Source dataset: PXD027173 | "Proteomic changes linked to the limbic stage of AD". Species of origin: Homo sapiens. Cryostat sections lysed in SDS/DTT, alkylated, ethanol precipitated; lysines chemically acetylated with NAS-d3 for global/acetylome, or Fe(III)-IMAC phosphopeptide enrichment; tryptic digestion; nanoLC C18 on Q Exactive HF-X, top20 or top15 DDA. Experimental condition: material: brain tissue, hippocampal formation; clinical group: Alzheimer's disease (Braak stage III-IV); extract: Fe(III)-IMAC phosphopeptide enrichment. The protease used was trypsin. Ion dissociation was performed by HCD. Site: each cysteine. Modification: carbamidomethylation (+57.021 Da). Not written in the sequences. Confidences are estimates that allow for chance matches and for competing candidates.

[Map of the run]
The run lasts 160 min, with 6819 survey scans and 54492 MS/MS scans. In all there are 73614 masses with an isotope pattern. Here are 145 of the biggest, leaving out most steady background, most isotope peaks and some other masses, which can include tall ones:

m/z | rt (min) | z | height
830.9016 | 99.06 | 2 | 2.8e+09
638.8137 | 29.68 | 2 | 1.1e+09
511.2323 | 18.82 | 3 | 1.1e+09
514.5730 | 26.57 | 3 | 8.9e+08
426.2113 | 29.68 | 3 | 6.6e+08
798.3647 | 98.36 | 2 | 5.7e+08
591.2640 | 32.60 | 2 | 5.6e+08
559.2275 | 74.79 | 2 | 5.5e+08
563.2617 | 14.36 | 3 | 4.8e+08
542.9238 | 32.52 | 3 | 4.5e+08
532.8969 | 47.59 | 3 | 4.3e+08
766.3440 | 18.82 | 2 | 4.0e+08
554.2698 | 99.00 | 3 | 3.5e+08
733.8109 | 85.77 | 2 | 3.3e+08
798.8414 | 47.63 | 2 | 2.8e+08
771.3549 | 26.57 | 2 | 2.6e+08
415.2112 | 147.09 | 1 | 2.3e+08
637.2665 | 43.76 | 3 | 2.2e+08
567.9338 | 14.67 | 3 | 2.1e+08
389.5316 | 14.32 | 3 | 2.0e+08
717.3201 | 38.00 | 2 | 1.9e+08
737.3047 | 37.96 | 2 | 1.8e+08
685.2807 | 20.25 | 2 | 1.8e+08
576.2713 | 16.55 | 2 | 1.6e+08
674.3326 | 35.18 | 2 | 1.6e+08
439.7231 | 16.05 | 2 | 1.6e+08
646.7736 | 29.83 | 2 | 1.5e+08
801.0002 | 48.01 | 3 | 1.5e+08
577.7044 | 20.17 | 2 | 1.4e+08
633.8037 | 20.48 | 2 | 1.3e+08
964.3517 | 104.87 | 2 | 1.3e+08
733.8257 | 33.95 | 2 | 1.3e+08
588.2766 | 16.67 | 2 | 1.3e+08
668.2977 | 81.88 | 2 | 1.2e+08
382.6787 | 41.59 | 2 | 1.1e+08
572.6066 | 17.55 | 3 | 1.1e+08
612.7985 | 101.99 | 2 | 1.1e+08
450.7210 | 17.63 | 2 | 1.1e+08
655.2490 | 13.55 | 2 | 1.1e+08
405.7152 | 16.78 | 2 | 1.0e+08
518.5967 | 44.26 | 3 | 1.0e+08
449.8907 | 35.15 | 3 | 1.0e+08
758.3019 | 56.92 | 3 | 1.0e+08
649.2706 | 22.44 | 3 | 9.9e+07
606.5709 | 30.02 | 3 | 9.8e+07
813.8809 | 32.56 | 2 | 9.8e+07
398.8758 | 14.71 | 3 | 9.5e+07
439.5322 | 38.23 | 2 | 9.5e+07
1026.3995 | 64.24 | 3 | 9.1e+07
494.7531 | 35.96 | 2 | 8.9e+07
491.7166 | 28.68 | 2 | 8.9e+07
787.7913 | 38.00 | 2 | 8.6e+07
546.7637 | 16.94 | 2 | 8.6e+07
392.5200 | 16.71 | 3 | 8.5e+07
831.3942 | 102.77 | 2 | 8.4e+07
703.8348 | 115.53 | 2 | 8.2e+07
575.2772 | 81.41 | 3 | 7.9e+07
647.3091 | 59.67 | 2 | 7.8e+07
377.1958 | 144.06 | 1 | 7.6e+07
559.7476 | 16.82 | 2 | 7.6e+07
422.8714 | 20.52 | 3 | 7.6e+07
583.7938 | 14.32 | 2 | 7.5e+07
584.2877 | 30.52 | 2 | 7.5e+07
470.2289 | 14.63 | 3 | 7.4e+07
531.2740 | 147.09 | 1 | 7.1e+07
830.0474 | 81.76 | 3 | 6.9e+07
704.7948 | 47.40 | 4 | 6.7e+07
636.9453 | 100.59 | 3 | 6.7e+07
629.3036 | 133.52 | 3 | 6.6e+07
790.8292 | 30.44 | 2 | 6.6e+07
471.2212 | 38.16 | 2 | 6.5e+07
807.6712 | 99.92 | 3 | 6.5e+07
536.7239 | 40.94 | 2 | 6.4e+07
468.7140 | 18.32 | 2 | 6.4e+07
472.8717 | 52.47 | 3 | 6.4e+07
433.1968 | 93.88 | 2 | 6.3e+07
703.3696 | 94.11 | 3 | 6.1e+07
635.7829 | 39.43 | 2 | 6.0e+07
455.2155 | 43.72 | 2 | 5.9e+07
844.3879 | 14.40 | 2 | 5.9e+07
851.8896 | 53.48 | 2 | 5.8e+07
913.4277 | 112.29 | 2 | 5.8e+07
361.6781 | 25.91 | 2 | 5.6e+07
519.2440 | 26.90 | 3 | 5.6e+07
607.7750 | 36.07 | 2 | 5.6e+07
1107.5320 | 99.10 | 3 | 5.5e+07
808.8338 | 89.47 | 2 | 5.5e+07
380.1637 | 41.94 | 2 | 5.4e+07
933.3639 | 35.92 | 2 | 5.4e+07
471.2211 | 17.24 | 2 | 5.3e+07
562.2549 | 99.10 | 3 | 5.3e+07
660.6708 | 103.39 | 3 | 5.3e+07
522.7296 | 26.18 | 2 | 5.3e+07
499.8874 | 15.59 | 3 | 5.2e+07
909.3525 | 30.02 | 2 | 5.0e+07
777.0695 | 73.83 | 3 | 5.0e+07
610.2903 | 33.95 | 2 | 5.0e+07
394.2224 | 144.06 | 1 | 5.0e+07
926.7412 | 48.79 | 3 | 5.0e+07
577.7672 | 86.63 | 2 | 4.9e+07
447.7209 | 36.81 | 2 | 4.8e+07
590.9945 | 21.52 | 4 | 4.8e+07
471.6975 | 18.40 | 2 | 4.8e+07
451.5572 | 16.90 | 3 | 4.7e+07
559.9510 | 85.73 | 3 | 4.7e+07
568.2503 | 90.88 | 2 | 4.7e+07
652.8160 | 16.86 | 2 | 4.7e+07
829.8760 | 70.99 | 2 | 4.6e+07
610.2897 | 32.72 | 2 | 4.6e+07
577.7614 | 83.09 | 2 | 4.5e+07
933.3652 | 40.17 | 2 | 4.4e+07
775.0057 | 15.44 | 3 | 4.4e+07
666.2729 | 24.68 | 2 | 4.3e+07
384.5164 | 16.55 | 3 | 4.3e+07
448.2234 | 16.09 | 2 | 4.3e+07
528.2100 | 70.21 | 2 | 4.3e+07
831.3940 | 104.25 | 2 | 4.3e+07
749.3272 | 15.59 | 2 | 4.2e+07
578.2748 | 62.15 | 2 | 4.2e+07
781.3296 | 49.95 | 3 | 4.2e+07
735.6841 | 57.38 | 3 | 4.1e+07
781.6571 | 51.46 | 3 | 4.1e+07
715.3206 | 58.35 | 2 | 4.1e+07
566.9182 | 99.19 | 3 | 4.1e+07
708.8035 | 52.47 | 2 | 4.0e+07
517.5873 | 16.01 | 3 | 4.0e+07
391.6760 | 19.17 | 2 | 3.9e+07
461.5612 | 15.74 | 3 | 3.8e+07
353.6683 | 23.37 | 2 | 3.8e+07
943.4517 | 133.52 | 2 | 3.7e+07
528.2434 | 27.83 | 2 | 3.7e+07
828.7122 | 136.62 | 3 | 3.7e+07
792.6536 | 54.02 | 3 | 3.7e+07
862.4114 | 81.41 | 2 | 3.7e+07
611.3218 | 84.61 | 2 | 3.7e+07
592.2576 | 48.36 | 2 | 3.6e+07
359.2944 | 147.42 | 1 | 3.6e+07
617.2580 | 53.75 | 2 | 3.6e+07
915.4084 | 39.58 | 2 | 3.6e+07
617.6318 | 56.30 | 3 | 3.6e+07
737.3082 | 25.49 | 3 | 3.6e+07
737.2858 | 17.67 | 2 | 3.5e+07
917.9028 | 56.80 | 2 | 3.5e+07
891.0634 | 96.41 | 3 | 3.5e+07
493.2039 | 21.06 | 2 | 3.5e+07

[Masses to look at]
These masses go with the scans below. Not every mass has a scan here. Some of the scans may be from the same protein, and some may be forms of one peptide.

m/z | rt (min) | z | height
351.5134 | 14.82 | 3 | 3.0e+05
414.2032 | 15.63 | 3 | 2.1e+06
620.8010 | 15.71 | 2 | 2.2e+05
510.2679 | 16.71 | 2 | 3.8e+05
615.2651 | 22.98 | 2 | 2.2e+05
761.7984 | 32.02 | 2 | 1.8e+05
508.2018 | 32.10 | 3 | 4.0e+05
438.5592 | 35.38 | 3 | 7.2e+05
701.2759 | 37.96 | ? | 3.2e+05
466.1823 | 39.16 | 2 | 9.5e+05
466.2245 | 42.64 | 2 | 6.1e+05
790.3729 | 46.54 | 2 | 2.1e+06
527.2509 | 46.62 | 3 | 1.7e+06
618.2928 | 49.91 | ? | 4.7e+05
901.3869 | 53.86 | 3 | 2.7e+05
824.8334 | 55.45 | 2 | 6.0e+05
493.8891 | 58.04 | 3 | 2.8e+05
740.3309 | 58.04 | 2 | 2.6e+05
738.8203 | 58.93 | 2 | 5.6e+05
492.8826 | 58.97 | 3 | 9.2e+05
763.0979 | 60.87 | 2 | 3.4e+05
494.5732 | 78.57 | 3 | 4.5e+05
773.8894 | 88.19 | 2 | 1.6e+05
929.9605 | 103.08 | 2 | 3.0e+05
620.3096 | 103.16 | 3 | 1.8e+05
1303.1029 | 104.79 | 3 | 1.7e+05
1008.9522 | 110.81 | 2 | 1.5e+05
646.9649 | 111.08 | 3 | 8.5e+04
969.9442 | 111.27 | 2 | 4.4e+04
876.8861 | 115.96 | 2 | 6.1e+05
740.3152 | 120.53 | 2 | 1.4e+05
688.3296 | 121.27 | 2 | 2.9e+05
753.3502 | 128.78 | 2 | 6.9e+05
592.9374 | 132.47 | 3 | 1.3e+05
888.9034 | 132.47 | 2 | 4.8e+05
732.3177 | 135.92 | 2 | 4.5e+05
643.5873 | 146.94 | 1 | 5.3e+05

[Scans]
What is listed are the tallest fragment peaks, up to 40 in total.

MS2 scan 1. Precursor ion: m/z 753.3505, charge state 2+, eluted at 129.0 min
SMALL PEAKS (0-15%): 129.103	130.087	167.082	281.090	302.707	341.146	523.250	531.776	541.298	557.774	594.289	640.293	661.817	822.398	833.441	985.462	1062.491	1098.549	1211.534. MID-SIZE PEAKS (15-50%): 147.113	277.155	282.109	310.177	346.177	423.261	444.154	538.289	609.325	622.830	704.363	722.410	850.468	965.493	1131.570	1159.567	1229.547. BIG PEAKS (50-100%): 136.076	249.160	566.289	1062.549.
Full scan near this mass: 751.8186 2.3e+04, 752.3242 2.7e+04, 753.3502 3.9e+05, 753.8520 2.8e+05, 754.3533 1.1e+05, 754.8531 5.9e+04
Assignments: 147.11: y1 +K, 310.18: y2 +Y, 423.26: y3 +L, 538.29: y4 +D, 609.33: y5 +A, 722.41: y6 +L, 850.47: y7 +Q, 965.49: y8 +D, 1062.55: y9 +P, 531.78: y9^2, 1229.55: y10 +S[+79.9663], 277.16: b2 +YI, 444.15: b3 +S[+79.9663], 129.10: y1-18, 130.09: y1-17, 833.44: y7-17, 1131.57: y10-98, 1211.53: y10-18, 566.29: y10-98^2, 622.83: y11-98^2, 346.18: b3-98, 985.46: b9-98, 1098.55: b10-98, 249.16: a2, 704.36: precursor-98^2, 281.09: internal IS[+79.9663], 341.15: internal PDQ, 640.29: internal PDQLAD, 136.08: immonium Y
Potential peptides:
1. YIS[+79.9663]PDQLADLYK [99%]
Protein: Alpha-enolase (ENO1, P06733)

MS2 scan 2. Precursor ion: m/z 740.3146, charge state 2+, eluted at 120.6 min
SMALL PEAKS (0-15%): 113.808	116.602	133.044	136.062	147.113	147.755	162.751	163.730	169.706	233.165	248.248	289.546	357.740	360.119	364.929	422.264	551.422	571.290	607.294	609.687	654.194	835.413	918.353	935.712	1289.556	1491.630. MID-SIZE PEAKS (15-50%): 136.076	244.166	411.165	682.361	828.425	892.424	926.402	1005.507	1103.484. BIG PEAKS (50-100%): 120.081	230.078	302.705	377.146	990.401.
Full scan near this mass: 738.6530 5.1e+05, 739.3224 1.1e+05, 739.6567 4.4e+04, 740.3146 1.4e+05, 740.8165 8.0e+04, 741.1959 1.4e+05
Assignments: 147.11: y1 +K, 244.17: y2 +P, 411.17: y3 +S[+79.9663], 990.40: y8, 1103.48: y9 +L, 230.08: b2 +ND, 377.15: b3 +F, 892.42: y8-98, 926.40: y8-64, 1005.51: y9-98, 360.12: b3-17, 120.08: immonium F
Potential peptides:
1. NDFLGM[+15.9949]VEFS[+79.9663]PK [99%]
Protein: RasGAP-activating-like protein 1 (RASAL1, O95294)

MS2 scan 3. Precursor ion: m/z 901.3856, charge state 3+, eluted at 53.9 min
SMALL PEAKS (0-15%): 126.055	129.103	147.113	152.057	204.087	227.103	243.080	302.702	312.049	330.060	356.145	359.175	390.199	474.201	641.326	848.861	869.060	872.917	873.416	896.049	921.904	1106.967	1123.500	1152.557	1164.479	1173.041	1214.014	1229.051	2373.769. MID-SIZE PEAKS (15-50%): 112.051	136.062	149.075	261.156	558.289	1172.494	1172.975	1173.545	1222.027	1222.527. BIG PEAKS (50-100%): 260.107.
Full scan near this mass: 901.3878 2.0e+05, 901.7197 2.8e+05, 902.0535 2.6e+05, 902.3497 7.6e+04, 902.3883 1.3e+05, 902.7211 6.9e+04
Assignments: 147.11: y1 +K, 261.16: y2 +N, 390.20: y3 +E, 558.29: y5 +PA, 921.90: y15^2, 1172.49: y19^2, 1222.03: y20^2 +V, 260.11: b2 +MQ, 359.18: b3 +V, 474.20: b4 +D, 129.10: y1-18, 641.33: y6-98, 872.92: y15-98^2, 1173.04: y20-98^2, 243.08: b2-17, 227.10: internal EP, 356.15: internal EEP, 873.42: y15-98^2 M+1, 1173.55: y20-98^2 M+1, 1222.53: y20^2 M+1
Potential peptides:
1. MQVDQEEPHVEEQQQQT[+79.9663]PAENK [90%]
Protein: Heat shock 70 kDa protein 4 (HSPA4, P34932)

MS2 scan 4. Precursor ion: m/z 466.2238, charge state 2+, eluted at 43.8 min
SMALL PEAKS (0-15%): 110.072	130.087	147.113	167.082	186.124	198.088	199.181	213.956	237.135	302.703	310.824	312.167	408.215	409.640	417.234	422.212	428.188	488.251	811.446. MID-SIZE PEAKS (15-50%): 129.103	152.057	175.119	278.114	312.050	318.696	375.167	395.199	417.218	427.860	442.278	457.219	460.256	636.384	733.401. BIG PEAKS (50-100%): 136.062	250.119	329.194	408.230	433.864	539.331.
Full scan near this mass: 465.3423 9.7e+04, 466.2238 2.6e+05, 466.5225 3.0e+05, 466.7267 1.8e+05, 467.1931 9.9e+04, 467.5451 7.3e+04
Assignments: 175.12: y1 +R, 329.19: y3 +PG, 442.28: y4 +L, 539.33: y5 +P, 636.38: y6 +P, 318.70: y6^2, 312.17: y3-17, 198.09: b2-98, 417.23: precursor-98^2, 457.22: precursor-18^2
Potential peptides:
1. QS[+79.9663]PPLPGR [99%]
Protein: Palmitoyltransferase ZDHHC5 (ZDHHC5, Q9C0B5)

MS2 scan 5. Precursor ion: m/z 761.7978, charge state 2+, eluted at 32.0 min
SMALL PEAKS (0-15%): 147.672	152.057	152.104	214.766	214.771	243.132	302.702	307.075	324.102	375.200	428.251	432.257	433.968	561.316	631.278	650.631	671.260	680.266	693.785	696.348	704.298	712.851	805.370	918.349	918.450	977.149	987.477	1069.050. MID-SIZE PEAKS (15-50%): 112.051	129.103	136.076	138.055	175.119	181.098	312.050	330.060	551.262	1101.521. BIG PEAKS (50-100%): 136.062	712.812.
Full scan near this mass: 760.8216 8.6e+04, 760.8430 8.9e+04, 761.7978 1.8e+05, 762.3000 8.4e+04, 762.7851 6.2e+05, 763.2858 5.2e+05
Assignments: 175.12: y1 +R, 432.26: y3 +EK, 805.37: y6 +DEE, 918.45: y7 +L, 680.27: y10^2 +CNS[+79.9663], 324.10: b2 +YC, 987.48: y8-98, 1101.52: y9-98, 551.26: y9-98^2, 631.28: y10-98^2, 671.26: y10-18^2, 712.81: precursor-98^2, 136.08: immonium Y
Potential peptides:
1. YCNS[+79.9663]LDEEEKR [99%]
Protein: Prickle-like protein 2 (PRICKLE2, Q7Z3G6)

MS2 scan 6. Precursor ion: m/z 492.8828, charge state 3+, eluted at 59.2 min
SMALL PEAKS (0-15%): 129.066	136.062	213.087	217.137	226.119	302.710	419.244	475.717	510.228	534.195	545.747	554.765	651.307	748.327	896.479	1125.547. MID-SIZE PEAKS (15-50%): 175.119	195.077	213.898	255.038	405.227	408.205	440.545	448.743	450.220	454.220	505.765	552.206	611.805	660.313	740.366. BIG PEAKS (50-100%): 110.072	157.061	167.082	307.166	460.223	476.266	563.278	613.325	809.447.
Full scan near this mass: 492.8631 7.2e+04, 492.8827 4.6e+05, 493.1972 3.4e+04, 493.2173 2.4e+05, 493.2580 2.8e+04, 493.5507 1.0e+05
Assignments: 175.12: y1 +R, 419.24: y3 +ML, 476.27: y4 +G, 613.33: y5 +H, 307.17: y5^2, 809.45: y7 +PV, 405.23: y7^2, 896.48: y8 +S, 448.74: y8^2, 505.77: y9^2 +N, 1125.55: y10 +D, 563.28: y10^2, 611.81: y11^2 +P, 408.21: y11^3, 255.04: b2 +SS[+79.9663], 554.77: y10-17^2, 157.06: b2-98, 460.22: precursor-98^3, 213.09: internal PD, 110.07: immonium H
Potential peptides:
1. SS[+79.9663]PDNSPVHGMLR [55%]
2. S[+79.9663]SPDNSPVHGMLR [45%]
Too few site-determining ions to place the modification firmly.
Protein: Isoform 2 of Calcium-activated potassium channel subunit alpha-1 (KCNMA1, Q12791-2) (or a close relative)

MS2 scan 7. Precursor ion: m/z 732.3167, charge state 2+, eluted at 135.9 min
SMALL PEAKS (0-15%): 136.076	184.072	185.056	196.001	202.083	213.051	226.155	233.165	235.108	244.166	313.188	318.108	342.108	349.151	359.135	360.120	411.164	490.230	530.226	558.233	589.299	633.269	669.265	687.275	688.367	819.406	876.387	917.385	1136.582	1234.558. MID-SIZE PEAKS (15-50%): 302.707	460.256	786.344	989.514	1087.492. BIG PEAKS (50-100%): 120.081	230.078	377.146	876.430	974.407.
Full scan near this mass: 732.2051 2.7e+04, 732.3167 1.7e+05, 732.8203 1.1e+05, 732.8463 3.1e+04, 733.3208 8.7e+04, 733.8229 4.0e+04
Relative to scan 2, this peptide measures about 16.00 Da lighter. The peaks in common include that scan's b2, b3, y2 and y3. Shifted by that mass: scan 2's y8 to 974.41, y9 to 1087.49.
Assignments: 244.17: y2 +PK, 411.16: y3 +S[+79.9663], 558.23: y4 +F, 687.28: y5 +E, 786.34: y6 +V, 917.39: y7 +M, 974.41: y8 +G, 1087.49: y9 +L, 1234.56: y10 +F, 230.08: b2 +ND, 377.15: b3 +F, 490.23: b4 +L, 226.16: y2-18, 313.19: y3-98, 460.26: y4-98, 589.30: y5-98, 669.27: y5-18, 688.37: y6-98, 819.41: y7-98, 876.43: y8-98, 989.51: y9-98, 1136.58: y10-98, 213.05: b2-17, 359.14: b3-18, 360.12: b3-17, 530.23: b5-17, 202.08: a2, 349.15: a3, 120.08: immonium F
Potential peptides:
1. NDFLGMVEFS[+79.9663]PK [99%]
Protein: RasGAP-activating-like protein 1 (RASAL1, O95294)

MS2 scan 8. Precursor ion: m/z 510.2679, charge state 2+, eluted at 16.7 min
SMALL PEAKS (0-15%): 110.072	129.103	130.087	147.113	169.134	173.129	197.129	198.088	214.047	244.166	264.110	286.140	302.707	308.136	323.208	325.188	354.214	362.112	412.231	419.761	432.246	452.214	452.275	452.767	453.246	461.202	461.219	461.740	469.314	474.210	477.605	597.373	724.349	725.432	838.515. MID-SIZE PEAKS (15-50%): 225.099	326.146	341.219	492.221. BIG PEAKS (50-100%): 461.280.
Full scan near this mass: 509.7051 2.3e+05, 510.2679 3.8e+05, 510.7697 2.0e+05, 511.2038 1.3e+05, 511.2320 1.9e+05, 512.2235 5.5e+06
Assignments: 147.11: y1 +K, 244.17: y2 +P, 341.22: y3 +P, 469.31: y4 +K, 597.37: y5 +Q, 725.43: y6 +Q, 838.52: y7 +L, 419.76: y7^2, 129.10: y1-18, 130.09: y1-17, 323.21: y3-18, 197.13: b2-98, 325.19: b3-98, 453.25: b4-98, 461.28: precursor-98^2, 354.21: internal QKP
Potential peptides:
1. T[+79.9663]LQQKPPK [99%]
Protein: RasGAP-activating-like protein 1 (RASAL1, O95294)

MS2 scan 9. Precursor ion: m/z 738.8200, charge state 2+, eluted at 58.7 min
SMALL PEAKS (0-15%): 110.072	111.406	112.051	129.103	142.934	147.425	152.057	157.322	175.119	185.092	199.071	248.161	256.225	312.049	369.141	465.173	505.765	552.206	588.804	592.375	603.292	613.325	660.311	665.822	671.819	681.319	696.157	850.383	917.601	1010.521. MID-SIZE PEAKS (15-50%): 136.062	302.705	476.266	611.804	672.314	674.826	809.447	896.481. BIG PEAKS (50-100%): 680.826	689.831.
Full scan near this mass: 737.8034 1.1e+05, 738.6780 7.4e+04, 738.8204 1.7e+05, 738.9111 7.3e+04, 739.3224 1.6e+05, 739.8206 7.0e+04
Assignments: 175.12: y1 +R, 476.27: y4 +GML, 613.33: y5 +H, 809.45: y7 +PV, 896.48: y8 +S, 1010.52: y9 +N, 505.77: y9^2, 611.80: y11^2 +PD, 603.29: y11-17^2, 369.14: b4-98, 689.83: precursor-98^2, 185.09: internal SP, 110.07: immonium H
Potential peptides:
1. SS[+79.9663]PDNSPVHGMLR [85%]
2. S[+79.9663]SPDNSPVHGMLR [15%]
Too few site-determining ions to place the modification firmly.
Protein: Isoform 2 of Calcium-activated potassium channel subunit alpha-1 (KCNMA1, Q12791-2) (or a close relative)

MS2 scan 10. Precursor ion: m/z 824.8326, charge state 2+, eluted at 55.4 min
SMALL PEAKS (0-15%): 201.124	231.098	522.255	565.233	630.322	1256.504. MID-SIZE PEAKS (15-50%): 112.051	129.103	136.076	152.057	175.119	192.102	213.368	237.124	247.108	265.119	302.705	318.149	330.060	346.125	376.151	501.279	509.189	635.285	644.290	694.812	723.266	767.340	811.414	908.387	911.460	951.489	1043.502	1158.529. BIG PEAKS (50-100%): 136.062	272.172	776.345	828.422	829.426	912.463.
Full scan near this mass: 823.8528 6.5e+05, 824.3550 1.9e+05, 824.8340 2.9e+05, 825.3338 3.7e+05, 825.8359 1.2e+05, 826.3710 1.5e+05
Assignments: 175.12: y1 +R, 272.17: y2 +P, 501.28: y4 +QT, 630.32: y5 +E, 828.42: y7 +PT, 265.12: b2 +YT, 509.19: b4 +ED, 911.46: y8-98, 247.11: b2-18, 376.15: b3-18, 723.27: b6-98, 237.12: a2, 346.13: internal TED, 136.08: immonium Y
Potential peptides:
1. YTEDMT[+79.9663]PTEQTPR [98%]
Protein: Prickle-like protein 2 (PRICKLE2, Q7Z3G6)

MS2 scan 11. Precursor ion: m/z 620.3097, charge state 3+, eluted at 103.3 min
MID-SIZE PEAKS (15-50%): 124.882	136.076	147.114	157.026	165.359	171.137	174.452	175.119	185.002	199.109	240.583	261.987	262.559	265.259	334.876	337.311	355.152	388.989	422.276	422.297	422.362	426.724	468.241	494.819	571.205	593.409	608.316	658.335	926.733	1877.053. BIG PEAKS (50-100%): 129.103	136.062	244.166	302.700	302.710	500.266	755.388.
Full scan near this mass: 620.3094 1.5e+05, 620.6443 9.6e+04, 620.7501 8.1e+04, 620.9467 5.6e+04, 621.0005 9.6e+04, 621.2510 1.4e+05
Assignments: 175.12: y1 +R, 500.27: y4 +PPM, 658.34: y6 +GT, 755.39: y7 +P, 426.72: y8^2 +P, 199.11: b2 +TP, 468.24: y9-98^2
Potential peptides:
1. TPNIVTTVT[+79.9663]PPGTPPMR [85%]
2. something unlisted [15%]
Protein: Kinase suppressor of Ras 2 (KSR2, Q6VAB6)

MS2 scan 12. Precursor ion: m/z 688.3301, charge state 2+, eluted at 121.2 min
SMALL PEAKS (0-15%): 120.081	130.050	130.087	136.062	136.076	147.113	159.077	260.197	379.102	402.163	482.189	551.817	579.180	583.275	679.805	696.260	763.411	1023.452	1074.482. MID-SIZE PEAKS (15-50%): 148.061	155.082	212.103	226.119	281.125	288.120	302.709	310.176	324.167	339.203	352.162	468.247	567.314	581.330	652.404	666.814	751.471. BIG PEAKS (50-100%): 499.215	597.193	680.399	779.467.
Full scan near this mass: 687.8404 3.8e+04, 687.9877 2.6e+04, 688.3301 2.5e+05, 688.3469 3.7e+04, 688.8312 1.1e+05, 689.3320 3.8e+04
Assignments: 147.11: y1 +K, 310.18: y2 +Y, 567.31: y4 +EK, 130.09: y1-17, 339.20: y5-18^2, 212.10: b3-98, 583.28: b6-98, 679.81: precursor-17^2, 136.08: immonium Y
Potential peptides:
1. GT[+79.9663]AEELKEKYK [80%]
2. something unlisted [20%]

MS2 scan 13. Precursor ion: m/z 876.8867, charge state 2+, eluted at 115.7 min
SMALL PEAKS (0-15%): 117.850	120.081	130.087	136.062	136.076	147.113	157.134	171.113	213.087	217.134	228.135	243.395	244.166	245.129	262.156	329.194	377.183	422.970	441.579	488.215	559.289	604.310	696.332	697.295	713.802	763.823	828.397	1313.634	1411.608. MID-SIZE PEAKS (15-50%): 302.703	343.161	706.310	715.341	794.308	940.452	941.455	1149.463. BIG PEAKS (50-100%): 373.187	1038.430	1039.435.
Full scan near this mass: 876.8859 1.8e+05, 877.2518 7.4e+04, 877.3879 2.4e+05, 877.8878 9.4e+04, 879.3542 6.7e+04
Assignments: 147.11: y1 +K, 244.17: y2 +P, 794.31: y7, 1038.43: y9 +PF, 228.14: b2 +LN, 343.16: b3 +D, 715.34: b6 +PFQ, 130.09: y1-17, 696.33: y7-98, 940.45: y9-98, 1149.46: y10-17, 697.30: y12-17^2, 941.46: b8-18, 213.09: internal DP, 217.13: internal PF-28, 245.13: internal PF, 373.19: internal PFQ, 488.22: internal DPFQ, 120.08: immonium F
Potential peptides:
1. LNDPFQPFPGNDS[+79.9663]PK [90%]
Protein: Epidermal growth factor receptor substrate 15 (EPS15, P42566)

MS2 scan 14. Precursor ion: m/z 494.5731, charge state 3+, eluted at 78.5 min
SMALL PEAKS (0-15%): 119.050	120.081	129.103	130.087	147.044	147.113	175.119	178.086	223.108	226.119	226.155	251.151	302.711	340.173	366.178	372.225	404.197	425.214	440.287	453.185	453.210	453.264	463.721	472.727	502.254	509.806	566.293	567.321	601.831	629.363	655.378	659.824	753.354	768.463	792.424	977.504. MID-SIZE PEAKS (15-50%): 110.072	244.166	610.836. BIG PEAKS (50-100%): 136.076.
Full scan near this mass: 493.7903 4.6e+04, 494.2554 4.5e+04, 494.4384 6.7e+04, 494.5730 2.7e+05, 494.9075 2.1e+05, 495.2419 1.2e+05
Assignments: 147.11: y1 +K, 244.17: y2 +P, 753.35: y6, 502.25: y8^2 +HI, 659.82: y11^2 +SDL, 472.73: b8^2, 129.10: y1-18, 130.09: y1-17, 226.16: y2-18, 440.29: y4-98, 655.38: y6-98, 768.46: y7-98, 425.21: y7-17^2, 453.26: y8-98^2, 509.81: y9-98^2, 567.32: y10-98^2, 610.84: y11-98^2, 463.72: b8-18^2, 223.11: a2, 251.15: internal LH, 366.18: internal DLH, 453.21: internal SDLH, 110.07: immonium H, 136.08: immonium Y
Potential peptides:
1. YSDLHISQT[+79.9663]LPK [70%]
2. YSDLHIS[+79.9663]QTLPK [30%]
Too few site-determining ions to place the modification firmly.
Protein: Kinase suppressor of Ras 2 (KSR2, Q6VAB6)

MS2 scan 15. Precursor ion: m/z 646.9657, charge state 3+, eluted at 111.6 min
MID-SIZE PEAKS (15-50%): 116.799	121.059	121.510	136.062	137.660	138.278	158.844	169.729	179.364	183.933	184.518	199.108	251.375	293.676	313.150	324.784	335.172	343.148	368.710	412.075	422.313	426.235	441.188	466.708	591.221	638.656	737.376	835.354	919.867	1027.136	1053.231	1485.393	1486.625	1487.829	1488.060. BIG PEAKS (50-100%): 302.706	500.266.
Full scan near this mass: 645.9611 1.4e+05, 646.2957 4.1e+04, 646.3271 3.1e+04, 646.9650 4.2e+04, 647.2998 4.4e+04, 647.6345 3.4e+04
Compared with scan 11, the neutral mass is about 79.97 Da heavier. The peaks in common include scan 11's b2 and y4. Shifted by that mass, divided by the ion's charge: that scan's y7 to 835.35, y8^2 to 466.71.
Assignments: 500.27: y4, 835.35: y7 +PGT[+79.9663], 466.71: y8^2 +P, 199.11: b2 +TP, 313.15: b3 +N, 426.24: b4 +I, 737.38: y7-98
Potential peptides:
1. TPNIVTTVT[+79.9663]PPGT[+79.9663]PPMR [55%]
2. TPNIVTT[+79.9663]VTPPGT[+79.9663]PPMR [20%]
3. TPNIVT[+79.9663]TVTPPGT[+79.9663]PPMR [10%]
Too few site-determining ions to place the modification firmly.
Protein: Kinase suppressor of Ras 2 (KSR2, Q6VAB6)

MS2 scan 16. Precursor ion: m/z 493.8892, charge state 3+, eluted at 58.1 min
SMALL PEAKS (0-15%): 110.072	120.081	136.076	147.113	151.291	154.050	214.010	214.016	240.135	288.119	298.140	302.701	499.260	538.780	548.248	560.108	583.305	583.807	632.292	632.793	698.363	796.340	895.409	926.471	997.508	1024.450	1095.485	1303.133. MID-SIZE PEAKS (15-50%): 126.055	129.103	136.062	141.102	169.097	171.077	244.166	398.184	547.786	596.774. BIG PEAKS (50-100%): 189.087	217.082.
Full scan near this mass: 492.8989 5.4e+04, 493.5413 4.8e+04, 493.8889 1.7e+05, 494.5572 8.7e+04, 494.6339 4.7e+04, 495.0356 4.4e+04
Assignments: 147.11: y1 +K, 244.17: y2 +P, 796.34: y6, 895.41: y7 +V, 1024.45: y8 +E, 1095.49: y9 +A, 548.25: y9^2, 596.77: y10^2 +P, 398.18: y10^3, 632.29: y11^2 +A, 217.08: b2 +SE, 288.12: b3 +A, 129.10: y1-18, 698.36: y6-98, 926.47: y8-98, 997.51: y9-98, 499.26: y9-98^2, 547.79: y10-98^2, 583.31: y11-98^2, 189.09: a2, 141.10: internal AP-28, 169.10: internal AP, 240.14: internal APA, 298.14: internal EAP, 110.07: immonium H, 120.08: immonium F, 583.81: y11-98^2 M+1, 632.79: y11^2 M+1
Potential peptides:
1. SEAPAEVTHFS[+79.9663]PK [90%]
2. SEAPAEVT[+79.9663]HFSPK [10%]
Too few site-determining ions to place the modification firmly.
Protein: Tetratricopeptide repeat protein 33 (TTC33, Q6PID6)

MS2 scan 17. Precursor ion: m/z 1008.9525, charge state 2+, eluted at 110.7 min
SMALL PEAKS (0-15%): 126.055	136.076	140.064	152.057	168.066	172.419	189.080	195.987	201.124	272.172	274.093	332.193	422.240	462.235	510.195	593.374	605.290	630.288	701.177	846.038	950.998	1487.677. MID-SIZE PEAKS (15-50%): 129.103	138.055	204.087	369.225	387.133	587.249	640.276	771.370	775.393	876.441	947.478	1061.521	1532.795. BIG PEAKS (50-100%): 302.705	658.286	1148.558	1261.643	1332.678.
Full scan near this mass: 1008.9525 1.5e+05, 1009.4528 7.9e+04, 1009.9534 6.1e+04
Assignments: 332.19: y4, 605.29: y7 +SAD, 775.39: y9 +GL, 876.44: y10 +T, 947.48: y11 +A, 1061.52: y12 +N, 1148.56: y13 +S, 1261.64: y14 +L, 1332.68: y15 +A, 1532.80: y17 +SL, 129.10: y1-18, 201.12: y2-17, 387.13: b4-98, 587.25: b6-98, 658.29: b7-98, 771.37: b8-98
Potential peptides:
1. GS[+79.9663]MESLALSNATGLSADGGAK [95%]
Protein: Prickle-like protein 2 (PRICKLE2, Q7Z3G6)

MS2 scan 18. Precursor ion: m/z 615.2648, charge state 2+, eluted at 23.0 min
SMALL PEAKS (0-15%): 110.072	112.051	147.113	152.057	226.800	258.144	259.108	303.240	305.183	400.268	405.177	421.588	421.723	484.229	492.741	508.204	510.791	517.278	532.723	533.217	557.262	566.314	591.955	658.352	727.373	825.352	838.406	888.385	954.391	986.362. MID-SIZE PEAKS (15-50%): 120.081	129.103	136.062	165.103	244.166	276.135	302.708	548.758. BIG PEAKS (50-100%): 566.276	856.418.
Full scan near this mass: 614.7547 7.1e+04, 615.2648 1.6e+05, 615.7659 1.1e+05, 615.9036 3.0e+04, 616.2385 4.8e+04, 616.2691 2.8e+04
Assignments: 147.11: y1 +K, 244.17: y2 +P, 400.27: y3 +R, 658.35: y5 +EE, 825.35: y6 +S[+79.9663], 954.39: y7 +E, 276.14: b2 +FQ, 405.18: b3 +E, 986.36: b7, 129.10: y1-18, 727.37: y6-98, 856.42: y7-98, 492.74: y8-98^2, 532.72: y8-18^2, 533.22: y8-17^2, 259.11: b2-17, 888.39: b7-98, 566.28: precursor-98^2, 120.08: immonium F
Potential peptides:
1. FQES[+79.9663]EERPK [99%]
Protein: Heat shock 70 kDa protein 4 (HSPA4, P34932)

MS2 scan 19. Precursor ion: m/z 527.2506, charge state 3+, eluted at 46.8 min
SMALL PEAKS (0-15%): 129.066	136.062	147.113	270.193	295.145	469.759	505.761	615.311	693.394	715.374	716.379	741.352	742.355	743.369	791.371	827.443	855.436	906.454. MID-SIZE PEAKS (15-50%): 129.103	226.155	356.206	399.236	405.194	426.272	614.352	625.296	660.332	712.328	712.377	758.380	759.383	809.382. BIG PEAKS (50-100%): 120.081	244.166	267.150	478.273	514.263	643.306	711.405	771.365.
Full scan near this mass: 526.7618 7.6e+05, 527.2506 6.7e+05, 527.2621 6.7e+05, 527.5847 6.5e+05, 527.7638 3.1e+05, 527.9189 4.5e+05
Assignments: 147.11: y1 +K, 244.17: y2 +P, 625.30: y5 +TLS[+79.9663], 712.33: y6 +S, 809.38: y7 +P, 405.19: y7^2, 270.19: b2 +RL, 399.24: b3 +E, 514.26: b4 +D, 643.31: b5 +E, 771.37: b6 +Q, 129.10: y1-18, 226.16: y2-18, 426.27: y4-98, 614.35: y6-98, 711.41: y7-98, 791.37: y7-18, 356.21: y7-98^2, 615.31: a5, 743.37: a6
Potential peptides:
1. RLEDEQPSTLS[+79.9663]PK [99%]
Protein: Isoform 2 of Calcium-activated potassium channel subunit alpha-1 (KCNMA1, Q12791-2)

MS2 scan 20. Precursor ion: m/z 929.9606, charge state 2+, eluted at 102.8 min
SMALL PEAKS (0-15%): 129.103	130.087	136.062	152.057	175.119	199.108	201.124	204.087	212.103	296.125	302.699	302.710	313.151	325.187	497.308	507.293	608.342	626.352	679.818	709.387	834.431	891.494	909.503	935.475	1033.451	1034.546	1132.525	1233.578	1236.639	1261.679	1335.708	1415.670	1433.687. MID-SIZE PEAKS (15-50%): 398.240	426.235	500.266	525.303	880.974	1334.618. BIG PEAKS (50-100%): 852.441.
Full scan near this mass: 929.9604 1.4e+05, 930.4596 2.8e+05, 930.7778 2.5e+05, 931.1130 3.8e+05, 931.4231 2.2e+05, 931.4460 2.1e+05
The same neutral mass as scan 11, at another charge. The peaks in common include that scan's b2, y1 and y4.
Assignments: 175.12: y1 +R, 500.27: y4 +PPM, 852.44: y8, 1033.45: y9 +T[+79.9663], 1132.53: y10 +V, 1233.58: y11 +T, 1334.62: y12 +T, 1433.69: y13 +V, 199.11: b2 +TP, 313.15: b3 +N, 426.24: b4 +I, 525.30: b5 +V, 626.35: b6 +T, 834.43: y8-18, 935.48: y9-98, 1034.55: y10-98, 1236.64: y12-98, 1335.71: y13-98, 1415.67: y13-18, 296.13: b3-17, 507.29: b5-18, 608.34: b6-18, 709.39: b7-18, 909.50: b9-98, 1261.68: b13-98, 398.24: a4, 497.31: a5, 880.97: precursor-98^2, 201.12: internal VT, 212.10: internal PN, 325.19: internal PNI
Potential peptides:
1. TPNIVTTVT[+79.9663]PPGTPPMR [98%]
Protein: Kinase suppressor of Ras 2 (KSR2, Q6VAB6)

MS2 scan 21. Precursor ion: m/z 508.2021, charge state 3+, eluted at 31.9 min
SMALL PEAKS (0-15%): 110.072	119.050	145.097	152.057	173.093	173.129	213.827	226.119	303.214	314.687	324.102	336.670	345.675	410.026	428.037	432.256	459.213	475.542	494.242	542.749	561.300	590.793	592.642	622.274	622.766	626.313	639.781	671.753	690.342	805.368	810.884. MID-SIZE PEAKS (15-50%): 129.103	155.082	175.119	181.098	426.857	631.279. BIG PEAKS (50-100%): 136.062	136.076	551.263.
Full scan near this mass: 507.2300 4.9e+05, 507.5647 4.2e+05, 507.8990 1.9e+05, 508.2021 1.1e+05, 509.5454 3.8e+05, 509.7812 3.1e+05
The same neutral mass as scan 5, in a different charge state and at about the same time. Recurring here: that scan's b2, y1, y3 and y6.
Assignments: 175.12: y1 +R, 303.21: y2 +K, 432.26: y3 +E, 561.30: y4 +E, 690.34: y5 +E, 345.68: y5^2, 805.37: y6 +D, 324.10: b2 +YC, 336.67: y5-18^2, 494.24: y8-98^2, 551.26: y9-98^2, 631.28: y10-98^2, 671.75: y10-17^2, 475.54: precursor-98^3, 136.08: immonium Y
Potential peptides:
1. YCNS[+79.9663]LDEEEKR [99%]
Protein: Prickle-like protein 2 (PRICKLE2, Q7Z3G6)

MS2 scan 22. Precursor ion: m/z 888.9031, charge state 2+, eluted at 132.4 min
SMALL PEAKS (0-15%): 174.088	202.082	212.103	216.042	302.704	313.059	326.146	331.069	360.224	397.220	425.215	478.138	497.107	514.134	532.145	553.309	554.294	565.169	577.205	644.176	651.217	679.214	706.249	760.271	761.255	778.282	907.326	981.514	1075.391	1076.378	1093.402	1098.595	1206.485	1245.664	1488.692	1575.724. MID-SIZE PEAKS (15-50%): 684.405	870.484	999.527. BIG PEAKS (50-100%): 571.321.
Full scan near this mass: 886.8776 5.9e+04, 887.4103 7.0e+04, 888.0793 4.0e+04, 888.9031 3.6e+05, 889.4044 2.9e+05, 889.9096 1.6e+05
Assignments: 360.22: y3 +NVK, 571.32: y5 +PN, 684.41: y6 +I, 870.48: y7 +W, 999.53: y8 +E, 1098.60: y9 +V, 1245.66: y10 +F, 1488.69: y11 +Y[+79.9663], 1575.72: y12 +S, 202.08: b2 +NS, 532.15: b4 +SY[+79.9663], 679.21: b5 +F, 778.28: b6 +V, 907.33: b7 +E, 1093.40: b8 +W, 1206.49: b9 +I, 554.29: y5-17, 981.51: y8-18, 514.13: b4-18, 760.27: b6-18, 761.26: b6-17, 1075.39: b8-18, 1076.38: b8-17, 174.09: a2, 651.22: a5, 212.10: internal PN, 313.06: internal SY[+79.9663]-18, 326.15: internal PNN, 331.07: internal SY[+79.9663], 425.22: internal PNNV, 478.14: internal SY[+79.9663]F, 565.17: internal SSY[+79.9663]F, 577.21: internal SY[+79.9663]FV, 216.04: immonium Y(ph)
Potential peptides:
1. NSSY[+79.9663]FVEWIPNNVK [99%]
Protein: Tubulin beta-4B chain (TUBB4B, P68371) (or a close relative)

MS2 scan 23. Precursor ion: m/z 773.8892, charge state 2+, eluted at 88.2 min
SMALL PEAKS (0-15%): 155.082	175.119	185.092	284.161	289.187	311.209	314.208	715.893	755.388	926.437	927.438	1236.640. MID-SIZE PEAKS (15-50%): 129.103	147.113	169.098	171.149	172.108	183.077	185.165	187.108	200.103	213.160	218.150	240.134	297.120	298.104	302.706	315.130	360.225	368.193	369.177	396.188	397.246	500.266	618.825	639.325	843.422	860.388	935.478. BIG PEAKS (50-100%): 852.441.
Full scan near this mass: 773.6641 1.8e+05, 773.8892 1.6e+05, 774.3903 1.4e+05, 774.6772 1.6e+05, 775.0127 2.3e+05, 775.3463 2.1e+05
Compared with scan 20, the neutral mass is about 312.14 Da lighter. The peaks in common include scan 20's y1, y4 and y8. Moved by the same mass: scan 20's b5 to 213.16 (b2 here), b6 to 314.21 (b3 here).
Assignments: 175.12: y1 +R, 500.27: y4 +PPM, 755.39: y7 +PGT, 852.44: y8 +P, 213.16: b2 +IV, 314.21: b3 +T, 935.48: y9-98, 1236.64: y12-98, 618.83: y12-98^2, 397.25: b4-18, 185.17: a2
Potential peptides:
1. IVTTVT[+79.9663]PPGTPPMR [98%]
Protein: Kinase suppressor of Ras 2 (KSR2, Q6VAB6)

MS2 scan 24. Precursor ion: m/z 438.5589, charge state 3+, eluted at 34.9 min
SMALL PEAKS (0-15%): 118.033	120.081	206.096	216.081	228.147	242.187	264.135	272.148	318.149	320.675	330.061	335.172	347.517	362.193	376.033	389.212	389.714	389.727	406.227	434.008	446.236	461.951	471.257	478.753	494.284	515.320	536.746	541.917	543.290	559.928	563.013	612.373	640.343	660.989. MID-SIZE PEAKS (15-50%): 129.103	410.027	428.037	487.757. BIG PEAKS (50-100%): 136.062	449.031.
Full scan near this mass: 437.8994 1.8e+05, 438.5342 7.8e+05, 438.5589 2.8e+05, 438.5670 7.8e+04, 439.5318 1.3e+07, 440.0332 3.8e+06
Assignments: 446.24: y4, 543.29: y5 +P, 272.15: y5^2, 640.34: y6 +P, 320.68: y6^2, 536.75: y10^2, 242.19: b2 +LK, 362.19: y7-98^2, 487.76: y10-98^2
Potential peptides:
1. LKPPGT[+79.9663]PPPSSR [90%]
Protein: Kinase suppressor of Ras 2 (KSR2, Q6VAB6)

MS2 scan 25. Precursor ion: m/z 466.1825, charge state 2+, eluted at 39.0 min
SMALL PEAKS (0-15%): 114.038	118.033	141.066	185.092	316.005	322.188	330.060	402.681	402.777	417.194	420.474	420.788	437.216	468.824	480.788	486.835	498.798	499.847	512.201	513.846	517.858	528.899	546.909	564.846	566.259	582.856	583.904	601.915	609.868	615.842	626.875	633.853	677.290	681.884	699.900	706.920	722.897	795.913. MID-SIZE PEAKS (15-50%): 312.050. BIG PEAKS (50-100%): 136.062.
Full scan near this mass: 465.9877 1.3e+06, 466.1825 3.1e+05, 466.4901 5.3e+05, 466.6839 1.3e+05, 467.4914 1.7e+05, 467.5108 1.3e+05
Assignments: 322.19: y2 +FR, 437.22: y3 +D, 566.26: y4 +E, 512.20: b5-98, 417.19: precursor-98^2
Potential peptides:
1. S[+79.9663]PTEDFR [70%]
2. SPT[+79.9663]EDFR [20%]
Too few site-determining ions to place the modification firmly.
Protein: RNA-binding protein 12B (RBM12B, Q8IXT5)

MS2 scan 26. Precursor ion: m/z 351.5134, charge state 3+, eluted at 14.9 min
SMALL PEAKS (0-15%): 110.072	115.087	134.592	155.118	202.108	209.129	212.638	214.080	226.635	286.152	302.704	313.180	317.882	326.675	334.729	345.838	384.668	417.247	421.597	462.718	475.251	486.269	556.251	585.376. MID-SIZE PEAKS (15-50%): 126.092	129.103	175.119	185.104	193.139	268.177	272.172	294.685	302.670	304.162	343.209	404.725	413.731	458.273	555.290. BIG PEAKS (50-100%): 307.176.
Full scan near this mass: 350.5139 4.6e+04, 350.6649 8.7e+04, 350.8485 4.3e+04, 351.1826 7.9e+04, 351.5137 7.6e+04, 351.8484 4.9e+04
Assignments: 175.12: y1 +R, 304.16: y2 +E, 417.25: y3 +L, 209.13: y3^2, 384.67: y6^2 +PSS[+79.9663], 462.72: y7^2 +R, 286.15: y2-18, 486.27: y4-98, 413.73: y7-98^2, 268.18: b2-17, 134.59: b2-17^2, 226.64: b4-17^2, 345.84: precursor-17^3
Potential peptides:
1. KRPSS[+79.9663]LER [85%]
2. KRPS[+79.9663]SLER [15%]
Too few site-determining ions to place the modification firmly.
Protein: Filaggrin (FLG, P20930), a common contaminant

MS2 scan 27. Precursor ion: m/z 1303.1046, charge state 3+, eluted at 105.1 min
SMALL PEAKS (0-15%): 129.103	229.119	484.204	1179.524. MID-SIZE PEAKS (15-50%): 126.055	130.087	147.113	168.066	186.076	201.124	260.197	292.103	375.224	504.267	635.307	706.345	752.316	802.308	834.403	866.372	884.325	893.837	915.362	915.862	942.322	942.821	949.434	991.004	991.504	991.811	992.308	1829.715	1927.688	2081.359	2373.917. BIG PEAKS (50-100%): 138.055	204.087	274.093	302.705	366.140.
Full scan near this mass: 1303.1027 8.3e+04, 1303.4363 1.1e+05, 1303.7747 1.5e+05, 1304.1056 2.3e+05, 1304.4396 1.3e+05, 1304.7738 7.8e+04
Assignments: none
Potential peptides: no peptide assigned

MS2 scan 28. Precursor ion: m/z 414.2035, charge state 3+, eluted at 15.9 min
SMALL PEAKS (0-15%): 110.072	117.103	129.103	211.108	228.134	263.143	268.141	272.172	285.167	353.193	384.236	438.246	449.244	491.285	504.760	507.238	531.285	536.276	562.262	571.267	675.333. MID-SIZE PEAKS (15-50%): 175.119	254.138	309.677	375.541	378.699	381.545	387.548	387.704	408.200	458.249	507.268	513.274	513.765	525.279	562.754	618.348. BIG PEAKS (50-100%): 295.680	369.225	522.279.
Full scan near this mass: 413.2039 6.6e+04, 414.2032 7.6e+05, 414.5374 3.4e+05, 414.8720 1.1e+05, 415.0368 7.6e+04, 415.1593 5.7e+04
Assignments: 175.12: y1 +R, 272.17: y2 +P, 369.23: y3 +P, 507.24: y8^2, 571.27: y9^2 +Q, 228.13: b2 +VQ, 384.24: b3 +R, 618.35: b5 +PH, 309.68: b5^2, 353.19: b6^2 +S, 438.25: y4-98, 525.28: y5-98, 263.14: y5-98^2, 458.25: y8-98^2, 522.28: y9-98^2, 562.26: y9-18^2, 562.75: y9-17^2, 211.11: b2-17, 387.70: b7-98^2, 381.55: precursor-98^3, 408.20: precursor-18^3, 285.17: internal QR, 110.07: immonium H
Potential peptides:
1. VQRPHSS[+79.9663]PPR [98%]
Protein: T-complex protein 11-like protein 1 (TCP11L1, Q9NUJ3)

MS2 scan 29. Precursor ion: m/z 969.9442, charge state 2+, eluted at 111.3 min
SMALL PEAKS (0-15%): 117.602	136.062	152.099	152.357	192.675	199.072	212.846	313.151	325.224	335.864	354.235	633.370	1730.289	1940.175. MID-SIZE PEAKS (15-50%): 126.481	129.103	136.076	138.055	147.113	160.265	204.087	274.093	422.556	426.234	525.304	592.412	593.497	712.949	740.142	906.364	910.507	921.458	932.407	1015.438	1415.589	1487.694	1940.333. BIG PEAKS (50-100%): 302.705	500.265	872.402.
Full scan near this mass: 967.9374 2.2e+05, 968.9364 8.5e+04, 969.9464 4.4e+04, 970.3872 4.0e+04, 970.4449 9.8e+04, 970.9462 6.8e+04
Relative to scan 20, this peptide measures about 79.97 Da heavier. Shared peaks include that scan's b3, b4, b5 and y4. Shifted by that mass: that scan's y8 to 932.41.
Assignments: 500.27: y4, 932.41: y8, 313.15: b3 +TPN, 426.23: b4 +I, 525.30: b5 +V, 1015.44: y9-98
Potential peptides:
1. TPNIVTTVT[+79.9663]PPGT[+79.9663]PPMR [75%]
2. TPNIVT[+79.9663]TVTPPGT[+79.9663]PPMR [5%]
3. TPNIVTT[+79.9663]VTPPGT[+79.9663]PPMR [5%]
Too few site-determining ions to place the modification firmly.
Protein: Kinase suppressor of Ras 2 (KSR2, Q6VAB6)

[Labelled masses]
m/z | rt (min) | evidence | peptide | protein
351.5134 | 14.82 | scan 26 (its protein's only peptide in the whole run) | KRPSS[+79.9663]LER (site uncertain) | FLG, a contaminant (rests on one peptide)
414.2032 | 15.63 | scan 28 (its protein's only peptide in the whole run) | VQRPHSS[+79.9663]PPR | TCP11L1 (rests on one peptide)
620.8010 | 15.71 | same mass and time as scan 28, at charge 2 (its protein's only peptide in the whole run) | VQRPHSS[+79.9663]PPR | TCP11L1 (rests on one peptide)
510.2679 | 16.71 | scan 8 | T[+79.9663]LQQKPPK | RASAL1
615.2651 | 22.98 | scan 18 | FQES[+79.9663]EERPK | HSPA4
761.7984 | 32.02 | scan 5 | YCNS[+79.9663]LDEEEKR | PRICKLE2
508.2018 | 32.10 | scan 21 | YCNS[+79.9663]LDEEEKR | PRICKLE2
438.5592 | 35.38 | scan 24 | LKPPGT[+79.9663]PPPSSR | KSR2
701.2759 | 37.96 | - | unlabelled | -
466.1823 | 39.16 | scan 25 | S[+79.9663]PTEDFR (site uncertain) | RBM12B
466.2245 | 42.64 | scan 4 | QS[+79.9663]PPLPGR | ZDHHC5
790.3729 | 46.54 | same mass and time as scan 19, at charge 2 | RLEDEQPSTLS[+79.9663]PK | KCNMA1
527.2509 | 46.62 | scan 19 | RLEDEQPSTLS[+79.9663]PK | KCNMA1
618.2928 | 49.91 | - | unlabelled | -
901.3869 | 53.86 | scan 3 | MQVDQEEPHVEEQQQQT[+79.9663]PAENK | HSPA4
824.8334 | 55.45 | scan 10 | YTEDMT[+79.9663]PTEQTPR | PRICKLE2
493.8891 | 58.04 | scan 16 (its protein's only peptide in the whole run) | SEAPAEVTHFS[+79.9663]PK (site uncertain) | TTC33 (rests on one peptide)
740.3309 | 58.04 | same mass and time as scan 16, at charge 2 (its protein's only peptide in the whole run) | SEAPAEVTHFS[+79.9663]PK (site uncertain) | TTC33 (rests on one peptide)
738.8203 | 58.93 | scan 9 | SS[+79.9663]PDNSPVHGMLR (site uncertain) | KCNMA1 (or a close relative)
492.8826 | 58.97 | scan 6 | SS[+79.9663]PDNSPVHGMLR (site uncertain) | KCNMA1 (or a close relative)
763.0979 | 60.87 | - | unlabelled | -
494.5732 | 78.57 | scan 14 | YSDLHISQT[+79.9663]LPK (site uncertain) | KSR2
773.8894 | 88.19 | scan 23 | IVTTVT[+79.9663]PPGTPPMR | KSR2
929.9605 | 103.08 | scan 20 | TPNIVTTVT[+79.9663]PPGTPPMR | KSR2
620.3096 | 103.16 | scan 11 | TPNIVTTVT[+79.9663]PPGTPPMR | KSR2
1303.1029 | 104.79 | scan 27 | unlabelled | -
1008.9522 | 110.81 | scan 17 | GS[+79.9663]MESLALSNATGLSADGGAK | PRICKLE2
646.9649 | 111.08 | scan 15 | TPNIVTTVT[+79.9663]PPGT[+79.9663]PPMR (site uncertain) | KSR2
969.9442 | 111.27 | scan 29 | TPNIVTTVT[+79.9663]PPGT[+79.9663]PPMR (site uncertain) | KSR2
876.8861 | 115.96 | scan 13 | LNDPFQPFPGNDS[+79.9663]PK | EPS15
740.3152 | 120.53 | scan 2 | NDFLGM[+15.9949]VEFS[+79.9663]PK | RASAL1
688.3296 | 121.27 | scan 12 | GT[+79.9663]AEELKEKYK (uncertain) | -
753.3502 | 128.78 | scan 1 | YIS[+79.9663]PDQLADLYK | ENO1
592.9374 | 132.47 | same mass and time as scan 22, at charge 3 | NSSY[+79.9663]FVEWIPNNVK | TUBB4B (or a close relative)
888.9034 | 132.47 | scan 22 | NSSY[+79.9663]FVEWIPNNVK | TUBB4B (or a close relative)
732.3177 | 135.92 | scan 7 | NDFLGMVEFS[+79.9663]PK | RASAL1
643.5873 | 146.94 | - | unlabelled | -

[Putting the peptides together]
- Scans 2, 7 and 8: 2 peptides of RasGAP-activating-like protein 1 (RASAL1, O95294). These scans cover residues 209-228 of its 804 residues.
- Scans 3 and 18: 2 peptides of Heat shock 70 kDa protein 4 (HSPA4, P34932). These scans cover residues 522-543 and 689-697 of its 840 residues.
- Scans 5, 10, 17 and 21: 3 peptides of Prickle-like protein 2 (PRICKLE2, Q7Z3G6). These scans cover residues 89-99 and 529-562 of its 844 residues.
- Scans 6, 9 and 19: 2 peptides of Isoform 2 of Calcium-activated potassium channel subunit alpha-1 (KCNMA1, Q12791-2). These scans cover residues 697-709 and 960-972 of its 1219 residues. 1 of the peptides could also come from a close relative.
- Scans 11, 14, 15, 20, 23, 24 and 29: 4 peptides of Kinase suppressor of Ras 2 (KSR2, Q6VAB6). These scans cover residues 264-280, 285-296 and 489-500 of its 950 residues.